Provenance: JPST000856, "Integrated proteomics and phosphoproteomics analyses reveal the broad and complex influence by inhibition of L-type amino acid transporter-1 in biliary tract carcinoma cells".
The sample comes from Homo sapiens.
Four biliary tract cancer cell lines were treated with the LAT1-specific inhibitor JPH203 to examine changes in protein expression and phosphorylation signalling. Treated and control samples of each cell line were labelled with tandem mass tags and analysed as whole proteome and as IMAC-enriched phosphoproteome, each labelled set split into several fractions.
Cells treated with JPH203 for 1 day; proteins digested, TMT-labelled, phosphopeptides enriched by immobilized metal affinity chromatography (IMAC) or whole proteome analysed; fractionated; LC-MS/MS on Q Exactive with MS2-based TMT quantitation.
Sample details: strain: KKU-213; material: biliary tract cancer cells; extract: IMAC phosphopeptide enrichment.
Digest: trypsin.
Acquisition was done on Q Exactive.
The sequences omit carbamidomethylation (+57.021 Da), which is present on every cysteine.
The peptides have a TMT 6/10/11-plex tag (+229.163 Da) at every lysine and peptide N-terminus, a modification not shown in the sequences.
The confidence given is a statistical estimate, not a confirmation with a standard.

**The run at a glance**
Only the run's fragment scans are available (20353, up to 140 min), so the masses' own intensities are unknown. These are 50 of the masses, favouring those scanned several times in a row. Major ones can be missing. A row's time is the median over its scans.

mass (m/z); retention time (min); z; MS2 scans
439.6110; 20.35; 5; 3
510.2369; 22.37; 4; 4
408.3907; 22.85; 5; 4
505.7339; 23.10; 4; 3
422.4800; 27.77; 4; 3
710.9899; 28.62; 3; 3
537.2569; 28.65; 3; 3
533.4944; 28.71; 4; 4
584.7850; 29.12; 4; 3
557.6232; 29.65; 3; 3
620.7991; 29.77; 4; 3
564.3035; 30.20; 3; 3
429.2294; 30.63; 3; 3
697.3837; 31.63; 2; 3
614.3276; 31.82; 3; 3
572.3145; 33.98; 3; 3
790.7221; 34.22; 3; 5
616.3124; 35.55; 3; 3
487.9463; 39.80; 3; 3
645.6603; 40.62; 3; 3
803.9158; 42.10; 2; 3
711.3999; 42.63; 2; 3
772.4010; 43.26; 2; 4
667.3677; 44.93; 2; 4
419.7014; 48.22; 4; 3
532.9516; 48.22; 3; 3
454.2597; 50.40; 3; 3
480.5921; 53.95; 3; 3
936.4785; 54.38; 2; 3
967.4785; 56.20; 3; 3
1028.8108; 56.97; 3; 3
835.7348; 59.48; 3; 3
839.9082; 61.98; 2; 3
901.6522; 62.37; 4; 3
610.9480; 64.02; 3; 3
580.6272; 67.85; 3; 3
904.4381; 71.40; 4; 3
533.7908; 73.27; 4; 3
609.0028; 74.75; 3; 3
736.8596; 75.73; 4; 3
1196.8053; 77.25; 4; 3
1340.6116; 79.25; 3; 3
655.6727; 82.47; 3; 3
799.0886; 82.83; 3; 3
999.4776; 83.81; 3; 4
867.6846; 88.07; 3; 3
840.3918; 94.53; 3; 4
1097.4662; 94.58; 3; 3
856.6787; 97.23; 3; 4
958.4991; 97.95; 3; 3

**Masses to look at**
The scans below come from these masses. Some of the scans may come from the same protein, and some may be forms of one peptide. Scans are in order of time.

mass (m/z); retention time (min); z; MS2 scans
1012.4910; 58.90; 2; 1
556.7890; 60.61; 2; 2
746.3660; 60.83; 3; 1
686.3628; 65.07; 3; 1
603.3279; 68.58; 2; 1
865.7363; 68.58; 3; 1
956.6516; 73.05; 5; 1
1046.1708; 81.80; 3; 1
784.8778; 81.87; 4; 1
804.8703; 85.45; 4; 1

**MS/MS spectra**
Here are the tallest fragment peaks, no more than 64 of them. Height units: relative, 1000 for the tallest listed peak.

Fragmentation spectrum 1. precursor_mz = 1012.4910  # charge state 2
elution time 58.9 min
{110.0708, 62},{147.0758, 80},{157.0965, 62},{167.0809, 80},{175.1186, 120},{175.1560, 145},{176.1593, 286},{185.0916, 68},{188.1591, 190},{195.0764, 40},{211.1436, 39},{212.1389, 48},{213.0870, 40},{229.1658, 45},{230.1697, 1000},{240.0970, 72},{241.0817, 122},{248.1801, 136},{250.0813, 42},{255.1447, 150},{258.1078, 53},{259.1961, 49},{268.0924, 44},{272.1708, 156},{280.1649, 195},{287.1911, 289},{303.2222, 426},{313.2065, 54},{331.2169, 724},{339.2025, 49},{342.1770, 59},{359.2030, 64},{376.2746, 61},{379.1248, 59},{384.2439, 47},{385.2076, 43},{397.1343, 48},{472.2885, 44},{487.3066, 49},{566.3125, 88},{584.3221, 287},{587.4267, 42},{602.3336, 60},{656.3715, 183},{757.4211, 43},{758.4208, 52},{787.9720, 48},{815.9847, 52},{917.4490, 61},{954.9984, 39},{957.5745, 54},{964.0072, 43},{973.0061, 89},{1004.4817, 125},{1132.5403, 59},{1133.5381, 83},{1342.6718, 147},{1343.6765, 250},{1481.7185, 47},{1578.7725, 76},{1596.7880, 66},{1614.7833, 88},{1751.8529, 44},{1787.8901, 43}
Peak annotations: {"175.1186": "y1", "272.1708": "y2", "359.2030": "y3", "472.2885": "y4", "656.3715": "y6", "757.4211": "y7", "917.4490": "y8", "1004.4817": "y9", "1132.5403": "y10", "1342.6718": "y12", "331.2169": "b1", "255.1447": "y2-NH3", "342.1770": "y3-NH3", "584.3221": "b4-H3PO4", "303.2222": "a1", "487.3066": "a3", "339.2025": "int(PLQ)", "385.2076": "int(PSLS)", "230.1697": "cleaved tag", "1133.5381": "y10 13C"}
Top candidate: TPSS[+79.9663]PLQSCTPSLSPR
ID confidence: 85%
Alternatives: TPS[+79.9663]SPLQSCTPSLSPR (10%)
From: Adrenocortical dysplasia protein homolog (ACD, Q96AP0)

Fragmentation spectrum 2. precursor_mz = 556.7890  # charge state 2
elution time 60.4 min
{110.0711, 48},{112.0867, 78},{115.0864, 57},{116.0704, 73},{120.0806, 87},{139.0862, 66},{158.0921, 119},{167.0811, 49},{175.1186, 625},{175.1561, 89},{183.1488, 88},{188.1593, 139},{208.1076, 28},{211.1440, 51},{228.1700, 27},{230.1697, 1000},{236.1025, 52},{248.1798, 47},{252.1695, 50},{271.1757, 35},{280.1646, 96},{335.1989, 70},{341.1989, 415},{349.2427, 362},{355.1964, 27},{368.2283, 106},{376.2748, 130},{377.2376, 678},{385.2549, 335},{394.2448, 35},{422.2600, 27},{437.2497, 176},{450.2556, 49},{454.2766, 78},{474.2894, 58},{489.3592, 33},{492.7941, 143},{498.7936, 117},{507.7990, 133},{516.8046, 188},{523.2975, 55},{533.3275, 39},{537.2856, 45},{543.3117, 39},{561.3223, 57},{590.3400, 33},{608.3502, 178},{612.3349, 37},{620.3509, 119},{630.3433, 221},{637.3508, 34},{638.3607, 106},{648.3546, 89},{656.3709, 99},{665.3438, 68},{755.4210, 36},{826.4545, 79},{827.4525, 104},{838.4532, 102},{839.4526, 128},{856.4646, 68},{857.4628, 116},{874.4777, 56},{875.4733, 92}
Peak annotations: {"175.1186": "y1", "385.2549": "y3", "377.2376": "b1", "474.2894": "b2", "561.3223": "b3", "158.0921": "y1-NH3", "271.1757": "y2-NH3", "368.2283": "y3-NH3", "454.2766": "y4-H3PO4", "638.3607": "y6-H3PO4", "543.3117": "b3-H2O", "630.3433": "b4-H3PO4", "349.2427": "a1", "533.3275": "a3", "507.7990": "p-H3PO4^2", "112.0867": "Imm-R-NH3", "120.0806": "Imm-F", "230.1697": "cleaved tag"}
Top candidate: FPSS[+79.9663]PLR
ID confidence: 98%
Alternatives: none close
From: Retinoblastoma-associated protein (RB1, P06400)

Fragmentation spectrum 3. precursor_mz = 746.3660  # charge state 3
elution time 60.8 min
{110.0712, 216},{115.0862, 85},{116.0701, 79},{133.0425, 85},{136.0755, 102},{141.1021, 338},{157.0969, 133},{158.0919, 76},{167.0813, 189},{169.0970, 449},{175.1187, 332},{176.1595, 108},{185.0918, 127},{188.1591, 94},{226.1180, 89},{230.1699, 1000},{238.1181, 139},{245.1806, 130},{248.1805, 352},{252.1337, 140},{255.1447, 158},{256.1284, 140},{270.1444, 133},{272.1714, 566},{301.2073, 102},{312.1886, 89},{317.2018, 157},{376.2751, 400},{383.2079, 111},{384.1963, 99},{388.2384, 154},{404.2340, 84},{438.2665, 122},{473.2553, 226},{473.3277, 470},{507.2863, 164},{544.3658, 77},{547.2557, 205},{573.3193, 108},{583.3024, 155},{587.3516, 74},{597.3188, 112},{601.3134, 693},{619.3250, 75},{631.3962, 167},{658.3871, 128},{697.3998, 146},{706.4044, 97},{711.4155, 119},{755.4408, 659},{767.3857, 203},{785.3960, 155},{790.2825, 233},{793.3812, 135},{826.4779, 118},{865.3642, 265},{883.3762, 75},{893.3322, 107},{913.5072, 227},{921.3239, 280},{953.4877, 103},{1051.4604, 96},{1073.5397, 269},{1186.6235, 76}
Peak annotations: {"175.1187": "y1", "272.1714": "y2", "587.3516": "y5", "658.3871": "y6", "755.4408": "y7", "826.4779": "y8", "913.5072": "y9", "1073.5397": "y10", "1186.6235": "y11", "317.2018": "b1", "404.2340": "b2", "883.3762": "b6", "1051.4604": "b8", "158.0919": "y1-NH3", "255.1447": "y2-NH3", "473.2553": "b3-H3PO4", "601.3134": "b4-H3PO4", "785.3960": "b6-H3PO4", "865.3642": "b6-H2O", "953.4877": "b8-H3PO4", "238.1181": "int(SPA-H2O)", "252.1337": "int(PAT-H2O)", "256.1284": "int(SPA)", "270.1444": "int(PAT)", "312.1886": "int(LTP)", "133.0425": "Imm-C(cam)", "230.1699": "cleaved tag"}
Top candidate: SSS[+79.9663]QPSPAICSAPATLTPR
ID confidence: 50%
Alternatives: SSSQPS[+79.9663]PAICSAPATLTPR (45%)
From: Adrenocortical dysplasia protein homolog (ACD, Q96AP0)

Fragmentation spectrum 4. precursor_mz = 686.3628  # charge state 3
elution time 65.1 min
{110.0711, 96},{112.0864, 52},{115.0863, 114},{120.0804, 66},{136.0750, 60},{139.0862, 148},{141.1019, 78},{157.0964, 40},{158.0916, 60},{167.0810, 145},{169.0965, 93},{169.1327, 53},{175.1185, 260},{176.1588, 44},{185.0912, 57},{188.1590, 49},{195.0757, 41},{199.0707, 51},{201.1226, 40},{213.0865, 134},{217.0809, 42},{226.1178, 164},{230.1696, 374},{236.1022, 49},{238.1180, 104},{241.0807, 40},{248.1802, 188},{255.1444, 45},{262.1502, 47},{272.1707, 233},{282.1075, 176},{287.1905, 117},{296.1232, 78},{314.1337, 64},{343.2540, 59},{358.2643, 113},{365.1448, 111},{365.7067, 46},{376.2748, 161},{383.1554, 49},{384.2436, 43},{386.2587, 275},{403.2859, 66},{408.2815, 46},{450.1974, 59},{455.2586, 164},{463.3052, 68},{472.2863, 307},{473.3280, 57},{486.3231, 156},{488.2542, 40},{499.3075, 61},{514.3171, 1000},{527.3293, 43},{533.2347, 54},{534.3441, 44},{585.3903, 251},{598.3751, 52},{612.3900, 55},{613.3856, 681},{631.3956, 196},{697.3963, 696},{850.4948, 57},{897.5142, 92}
Peak annotations: {"175.1185": "y1", "472.2863": "y4", "697.3963": "y6", "897.5142": "y8", "287.1905": "b1", "386.2587": "b2", "514.3171": "b3", "613.3856": "b4", "158.0916": "y1-NH3", "455.2586": "y4-NH3", "850.4948": "b7-H3PO4", "358.2643": "a2", "486.3231": "a3", "585.3903": "a4", "141.1019": "int(PA-CO)", "157.0964": "int(PS-CO)", "167.0810": "int(PS-H2O)", "169.0965": "int(PA)", "185.0912": "int(PS)", "199.0707": "int(DT-H2O)", "201.1226": "int(TV)", "213.0865": "int(PD)", "217.0809": "int(DT)", "226.1178": "int(PQ)", "296.1232": "int(PDT-H2O)", "314.1337": "int(PDT)", "112.0864": "Imm-R-NH3", "230.1696": "cleaved tag"}
Top candidate: GVQVPAS[+79.9663]PDTVPQPSLR
ID confidence: 90%
Alternatives: none close
From: Protein Jade-3 (JADE3, Q92613)

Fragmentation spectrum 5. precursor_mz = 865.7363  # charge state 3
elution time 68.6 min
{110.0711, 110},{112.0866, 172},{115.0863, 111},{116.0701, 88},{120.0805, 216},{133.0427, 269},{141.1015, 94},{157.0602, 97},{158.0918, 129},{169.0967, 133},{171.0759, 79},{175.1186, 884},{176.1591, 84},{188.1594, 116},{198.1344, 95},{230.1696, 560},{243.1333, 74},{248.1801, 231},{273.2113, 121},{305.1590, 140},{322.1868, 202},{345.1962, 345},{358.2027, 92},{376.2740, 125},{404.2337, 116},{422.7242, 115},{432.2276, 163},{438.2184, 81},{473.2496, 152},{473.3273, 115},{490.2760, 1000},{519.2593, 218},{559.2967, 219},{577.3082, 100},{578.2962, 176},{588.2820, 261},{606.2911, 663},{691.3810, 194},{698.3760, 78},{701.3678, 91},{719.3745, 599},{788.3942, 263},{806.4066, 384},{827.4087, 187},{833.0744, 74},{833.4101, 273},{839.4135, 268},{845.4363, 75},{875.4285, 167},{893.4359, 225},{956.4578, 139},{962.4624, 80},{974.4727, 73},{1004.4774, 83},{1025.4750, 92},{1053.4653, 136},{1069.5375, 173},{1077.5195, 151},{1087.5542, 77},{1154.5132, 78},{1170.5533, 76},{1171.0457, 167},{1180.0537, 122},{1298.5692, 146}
Peak annotations: {"175.1186": "y1", "322.1868": "y2", "490.2760": "y4", "345.1962": "b1", "432.2276": "b2", "519.2593": "b3", "606.2911": "b4", "719.3745": "b5", "806.4066": "b6", "893.4359": "b7", "1053.4653": "b8", "1154.5132": "b9", "1298.5692": "b11", "158.0918": "y1-NH3", "305.1590": "y2-NH3", "473.2496": "y4-NH3", "559.2967": "y5-H3PO4", "358.2027": "y6-H3PO4^2", "422.7242": "y7-H3PO4^2", "588.2820": "b4-H2O", "701.3678": "b5-H2O", "788.3942": "b6-H2O", "875.4285": "b7-H2O", "1004.4774": "b17-H3PO4^2", "404.2337": "a2", "578.2962": "a4", "691.3810": "a5", "1025.4750": "a8", "833.0744": "p-H3PO4^3", "141.1015": "int(PA-CO)", "169.0967": "int(PA)", "243.1333": "int(LE)", "112.0866": "Imm-R-NH3", "120.0805": "Imm-F", "133.0427": "Imm-C(cam)", "230.1696": "cleaved tag"}
Top candidate: DSSSLSSCTSGILEERS[+79.9663]PAFR
ID confidence: 80%
Alternatives: DSSSLSSCTS[+79.9663]GILEERSPAFR (15%)
From: Cdc42 effector protein 4 (CDC42EP4, Q9H3Q1)

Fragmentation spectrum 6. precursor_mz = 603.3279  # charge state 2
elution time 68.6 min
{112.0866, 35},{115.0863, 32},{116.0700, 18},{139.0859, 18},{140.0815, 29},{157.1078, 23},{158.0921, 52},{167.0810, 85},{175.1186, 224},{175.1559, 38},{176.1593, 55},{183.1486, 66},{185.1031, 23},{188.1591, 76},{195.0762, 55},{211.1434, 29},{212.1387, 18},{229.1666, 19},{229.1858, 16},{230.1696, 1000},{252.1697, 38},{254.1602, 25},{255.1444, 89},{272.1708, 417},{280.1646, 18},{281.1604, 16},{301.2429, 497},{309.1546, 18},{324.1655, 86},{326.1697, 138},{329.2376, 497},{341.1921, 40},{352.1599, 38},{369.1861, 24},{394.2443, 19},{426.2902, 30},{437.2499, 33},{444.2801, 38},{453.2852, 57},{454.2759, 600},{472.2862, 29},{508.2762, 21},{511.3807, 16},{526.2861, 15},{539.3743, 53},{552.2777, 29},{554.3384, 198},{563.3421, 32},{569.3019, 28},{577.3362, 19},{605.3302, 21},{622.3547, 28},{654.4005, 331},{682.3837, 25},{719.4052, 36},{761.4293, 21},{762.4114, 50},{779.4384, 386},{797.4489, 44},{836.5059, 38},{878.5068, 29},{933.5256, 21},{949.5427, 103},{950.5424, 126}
Peak annotations: {"175.1186": "y1", "272.1708": "y2", "329.2376": "b1", "426.2902": "b2", "539.3743": "b3", "654.4005": "b4", "157.1078": "y1-H2O", "158.0921": "y1-NH3", "254.1602": "y2-H2O", "255.1444": "y2-NH3", "341.1921": "y3-H3PO4", "454.2759": "y4-H3PO4", "569.3019": "y5-H3PO4", "682.3837": "y6-H3PO4", "779.4384": "y7-H3PO4", "836.5059": "b6-H3PO4", "301.2429": "a1", "511.3807": "a3", "554.3384": "p-H3PO4^2", "183.1486": "int(PL-CO)", "211.1434": "int(PL)", "326.1697": "int(PLD)", "112.0866": "Imm-R-NH3", "230.1696": "cleaved tag"}
Top candidate: VPLDLS[+79.9663]PR
ID confidence: 99%
Alternatives: none close
From: E3 ubiquitin-protein ligase AMFR (AMFR, Q9UKV5)

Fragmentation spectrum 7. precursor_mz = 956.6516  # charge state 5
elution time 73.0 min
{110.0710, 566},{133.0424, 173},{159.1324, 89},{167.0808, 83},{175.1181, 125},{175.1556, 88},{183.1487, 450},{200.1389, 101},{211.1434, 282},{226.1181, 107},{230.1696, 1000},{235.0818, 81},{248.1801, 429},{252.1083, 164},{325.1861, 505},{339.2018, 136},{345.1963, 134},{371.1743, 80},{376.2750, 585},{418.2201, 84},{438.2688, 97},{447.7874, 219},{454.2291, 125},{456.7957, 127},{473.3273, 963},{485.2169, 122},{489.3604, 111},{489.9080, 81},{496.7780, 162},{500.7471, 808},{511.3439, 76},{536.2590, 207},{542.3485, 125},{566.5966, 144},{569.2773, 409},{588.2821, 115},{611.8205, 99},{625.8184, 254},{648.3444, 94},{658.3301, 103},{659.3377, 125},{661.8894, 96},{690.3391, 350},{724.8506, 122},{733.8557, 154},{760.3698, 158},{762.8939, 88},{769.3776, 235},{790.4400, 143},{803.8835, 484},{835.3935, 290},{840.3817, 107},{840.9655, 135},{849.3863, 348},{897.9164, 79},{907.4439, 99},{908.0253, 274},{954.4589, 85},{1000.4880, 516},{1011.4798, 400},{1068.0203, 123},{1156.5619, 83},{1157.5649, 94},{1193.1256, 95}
Peak annotations: {"376.2750": "y1", "473.3273": "y2", "496.7780": "y6^2", "345.1963": "b1", "1000.4880": "b7", "500.7471": "b7^2", "569.2773": "b8^2", "625.8184": "b9^2", "690.3391": "b10^2", "733.8557": "b11^2", "769.3776": "b12^2", "849.3863": "b13^2", "566.5966": "b13^3", "897.9164": "b14^2", "954.4589": "b15^2", "1011.4798": "b16^2", "1068.0203": "b17^2", "542.3485": "y3-H3PO4", "447.7874": "y6-H3PO4^2", "724.8506": "b11-H2O^2", "760.3698": "b12-H2O^2", "840.3817": "b13-H2O^2", "183.1487": "int(PL-CO)", "211.1434": "int(PL)", "252.1083": "int(NH)", "325.1861": "int(PLN)", "339.2018": "int(PLQ)", "371.1743": "int(CPL)", "438.2688": "int(PLNL)", "485.2169": "int(CPLN)", "110.0710": "Imm-H", "133.0424": "Imm-C(cam)", "230.1696": "cleaved tag"}
Top candidate: DREGPTDHLESACPLNLPLQNNHTAADM[+15.9949]YLS[+79.9663]PVRS[+79.9663]PK isolated at M+1
ID confidence: 35%
Alternatives: DREGPTDHLESACPLNLPLQNNHT[+79.9663]AADM[+15.9949]YLSPVRS[+79.9663]PK isolated at M+1 (35%); DREGPTDHLESACPLNLPLQNNHTAADM[+15.9949]Y[+79.9663]LSPVRS[+79.9663]PK isolated at M+1 (5%); none of these (25%)
From: Retinoblastoma-associated protein (RB1, P06400), if the peptide is right

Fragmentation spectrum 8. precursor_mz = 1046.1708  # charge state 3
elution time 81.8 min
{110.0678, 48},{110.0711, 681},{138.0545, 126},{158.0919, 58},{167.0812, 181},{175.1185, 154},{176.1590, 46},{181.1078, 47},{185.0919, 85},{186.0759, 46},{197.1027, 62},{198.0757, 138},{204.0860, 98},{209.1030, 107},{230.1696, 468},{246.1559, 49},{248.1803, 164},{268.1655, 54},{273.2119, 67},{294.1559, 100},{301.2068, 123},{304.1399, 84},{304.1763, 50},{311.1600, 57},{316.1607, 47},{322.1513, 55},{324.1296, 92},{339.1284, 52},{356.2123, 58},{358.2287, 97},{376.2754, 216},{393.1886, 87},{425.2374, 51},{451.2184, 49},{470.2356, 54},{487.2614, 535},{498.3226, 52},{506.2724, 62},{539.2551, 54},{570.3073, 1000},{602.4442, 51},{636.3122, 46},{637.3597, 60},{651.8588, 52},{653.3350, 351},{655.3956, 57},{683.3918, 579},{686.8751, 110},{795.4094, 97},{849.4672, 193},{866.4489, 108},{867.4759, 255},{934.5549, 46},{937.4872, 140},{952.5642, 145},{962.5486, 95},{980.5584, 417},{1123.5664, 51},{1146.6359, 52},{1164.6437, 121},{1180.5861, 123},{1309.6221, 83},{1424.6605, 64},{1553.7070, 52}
Peak annotations: {"175.1185": "y1", "246.1559": "y2", "487.2614": "y5", "301.2068": "b1", "358.2287": "b2", "570.3073": "b4", "683.3918": "b5", "867.4759": "b7", "980.5584": "b8", "1164.6437": "b10", "686.8751": "b12^2", "158.0919": "y1-NH3", "316.1607": "y3-NH3", "470.2356": "y5-NH3", "653.3350": "y7-H3PO4", "795.4094": "y9-H3PO4", "866.4489": "y10-H3PO4", "937.4872": "y11-H3PO4", "1123.5664": "y12-H3PO4", "1180.5861": "y13-H3PO4", "1309.6221": "y14-H3PO4", "1424.6605": "y15-H3PO4", "1553.7070": "y16-H3PO4", "849.4672": "b7-H2O", "962.5486": "b8-H2O", "1146.6359": "b10-H2O", "273.2119": "a1", "655.3956": "a5", "952.5642": "a8", "167.0812": "int(PS-H2O)", "181.1078": "int(HA-CO)", "185.0919": "int(PS)", "209.1030": "int(HA)", "304.1399": "int(PSH-H2O)", "322.1513": "int(PSH)", "393.1886": "int(PSHA)", "506.2724": "int(PSHAL)", "110.0711": "Imm-H", "230.1696": "cleaved tag"}
Top candidate: AGPDLPSLPSHALEDEGWAAAAPS[+79.9663]PGSAR
ID confidence: 99%
Alternatives: none close
From: Cdc42 effector protein 4 (CDC42EP4, Q9H3Q1)

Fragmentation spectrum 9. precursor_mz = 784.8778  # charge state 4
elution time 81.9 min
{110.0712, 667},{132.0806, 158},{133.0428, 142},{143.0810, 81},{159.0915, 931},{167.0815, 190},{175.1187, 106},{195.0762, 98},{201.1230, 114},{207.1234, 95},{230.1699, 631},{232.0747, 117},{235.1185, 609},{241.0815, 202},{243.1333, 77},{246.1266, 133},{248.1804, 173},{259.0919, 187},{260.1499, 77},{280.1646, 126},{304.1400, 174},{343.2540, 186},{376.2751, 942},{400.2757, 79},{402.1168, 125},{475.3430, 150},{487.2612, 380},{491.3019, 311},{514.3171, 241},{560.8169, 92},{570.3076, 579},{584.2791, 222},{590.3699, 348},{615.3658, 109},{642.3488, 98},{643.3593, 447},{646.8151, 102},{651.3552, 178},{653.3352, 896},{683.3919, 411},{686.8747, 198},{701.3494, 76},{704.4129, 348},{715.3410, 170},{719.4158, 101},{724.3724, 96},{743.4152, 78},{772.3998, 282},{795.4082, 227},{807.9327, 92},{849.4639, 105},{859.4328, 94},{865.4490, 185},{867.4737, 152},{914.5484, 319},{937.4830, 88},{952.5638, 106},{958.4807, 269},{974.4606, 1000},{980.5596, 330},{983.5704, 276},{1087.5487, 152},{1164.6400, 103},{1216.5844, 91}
Same neutral mass as scan 8, at another charge and at about the same time. Shared peaks include scan 8's b4, b5, b7, b8, b10, b12^2, y1 and y5.
Peak annotations: {"175.1187": "y1", "487.2612": "y5", "570.3076": "b4", "683.3919": "b5", "867.4737": "b7", "980.5596": "b8", "1164.6400": "b10", "651.3552": "b11^2", "686.8747": "b12^2", "743.4152": "b13^2", "807.9327": "b14^2", "865.4490": "b15^2", "958.4807": "b17^2", "653.3352": "y7-H3PO4", "724.3724": "y8-H3PO4", "795.4082": "y9-H3PO4", "937.4830": "y11-H3PO4", "849.4639": "b7-H2O", "642.3488": "b11-H2O^2", "952.5638": "a8", "110.0712": "Imm-H", "159.0915": "Imm-W", "230.1699": "cleaved tag"}
Top candidate: AGPDLPSLPSHALEDEGWAAAAPS[+79.9663]PGSAR
ID confidence: 99%
Alternatives: none close
From: Cdc42 effector protein 4 (CDC42EP4, Q9H3Q1)

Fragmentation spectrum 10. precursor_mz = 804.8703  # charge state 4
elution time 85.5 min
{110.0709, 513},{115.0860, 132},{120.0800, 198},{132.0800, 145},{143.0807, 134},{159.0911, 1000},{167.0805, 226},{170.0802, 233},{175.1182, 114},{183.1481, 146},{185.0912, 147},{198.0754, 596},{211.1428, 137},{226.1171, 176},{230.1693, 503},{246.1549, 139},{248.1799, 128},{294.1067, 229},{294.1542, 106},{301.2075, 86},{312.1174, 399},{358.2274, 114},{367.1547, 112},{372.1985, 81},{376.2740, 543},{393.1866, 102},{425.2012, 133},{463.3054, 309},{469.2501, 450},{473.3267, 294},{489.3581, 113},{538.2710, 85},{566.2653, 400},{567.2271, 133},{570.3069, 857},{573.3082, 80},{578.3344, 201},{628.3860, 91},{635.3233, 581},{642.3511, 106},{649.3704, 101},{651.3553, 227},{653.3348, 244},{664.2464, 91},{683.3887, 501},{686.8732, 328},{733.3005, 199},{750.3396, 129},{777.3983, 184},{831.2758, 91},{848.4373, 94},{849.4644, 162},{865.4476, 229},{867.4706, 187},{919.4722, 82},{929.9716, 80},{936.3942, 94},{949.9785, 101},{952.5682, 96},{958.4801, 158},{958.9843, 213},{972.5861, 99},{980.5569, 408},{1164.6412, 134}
Against scan 8, this peptide measures about 79.96 Da heavier. Shared peaks include scan 8's b4, b5, b7, b8, b10, b12^2, y1 and y2. Moved by the same mass: scan 8's y5 to 567.2271.
Peak annotations: {"175.1182": "y1", "246.1549": "y2", "567.2271": "y5", "831.2758": "y7", "301.2075": "b1", "358.2274": "b2", "570.3069": "b4", "683.3887": "b5", "867.4706": "b7", "980.5569": "b8", "1164.6412": "b10", "651.3553": "b11^2", "686.8732": "b12^2", "865.4476": "b15^2", "929.9716": "b16^2", "958.4801": "b17^2", "198.0754": "y3-H2O^2", "372.1985": "y4-H3PO4", "469.2501": "y5-H3PO4", "733.3005": "y7-H3PO4", "367.1547": "y7-H3PO4^2", "849.4644": "b7-H2O", "642.3511": "b11-H2O^2", "952.5682": "a8", "115.0860": "int(AA-CO)", "143.0807": "int(AA)", "167.0805": "int(PS-H2O)", "183.1481": "int(LP-CO)", "185.0912": "int(PS)", "211.1428": "int(LP)", "393.1866": "int(PSHA)", "110.0709": "Imm-H", "159.0911": "Imm-W", "230.1693": "cleaved tag", "958.9843": "b17^2 13C"}
Top candidate: AGPDLPSLPSHALEDEGWAAAAPS[+79.9663]PGS[+79.9663]AR
ID confidence: 99%
Alternatives: none close
From: Cdc42 effector protein 4 (CDC42EP4, Q9H3Q1)

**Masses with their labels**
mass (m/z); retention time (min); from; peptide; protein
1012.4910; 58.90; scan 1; TPSS[+79.9663]PLQSCTPSLSPR (site uncertain); ACD
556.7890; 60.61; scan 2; FPSS[+79.9663]PLR; RB1
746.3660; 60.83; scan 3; SSS[+79.9663]QPSPAICSAPATLTPR (site uncertain); ACD
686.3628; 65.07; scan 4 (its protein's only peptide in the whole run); GVQVPAS[+79.9663]PDTVPQPSLR; JADE3 (rests on one peptide)
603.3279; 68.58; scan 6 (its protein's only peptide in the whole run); VPLDLS[+79.9663]PR; AMFR (rests on one peptide)
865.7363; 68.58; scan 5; DSSSLSSCTSGILEERS[+79.9663]PAFR (site uncertain); CDC42EP4
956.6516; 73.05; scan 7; DREGPTDHLESACPLNLPLQNNHTAADM[+15.9949]YLS[+79.9663]PVRS[+79.9663]PK isolated at M+1 (only a guess); RB1, if the peptide is right
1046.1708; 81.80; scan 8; AGPDLPSLPSHALEDEGWAAAAPS[+79.9663]PGSAR; CDC42EP4
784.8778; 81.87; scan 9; AGPDLPSLPSHALEDEGWAAAAPS[+79.9663]PGSAR; CDC42EP4
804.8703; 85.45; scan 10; AGPDLPSLPSHALEDEGWAAAAPS[+79.9663]PGS[+79.9663]AR; CDC42EP4

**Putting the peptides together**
- Scans 1 and 3: 2 peptides of Adrenocortical dysplasia protein homolog (ACD, Q96AP0). These scans cover residues 311-329 and 336-351 of its 458 residues.
- Scans 5, 8, 9 and 10: 2 peptides of Cdc42 effector protein 4 (CDC42EP4, Q9H3Q1). These scans cover residues 269-297 and 306-326 of its 356 residues.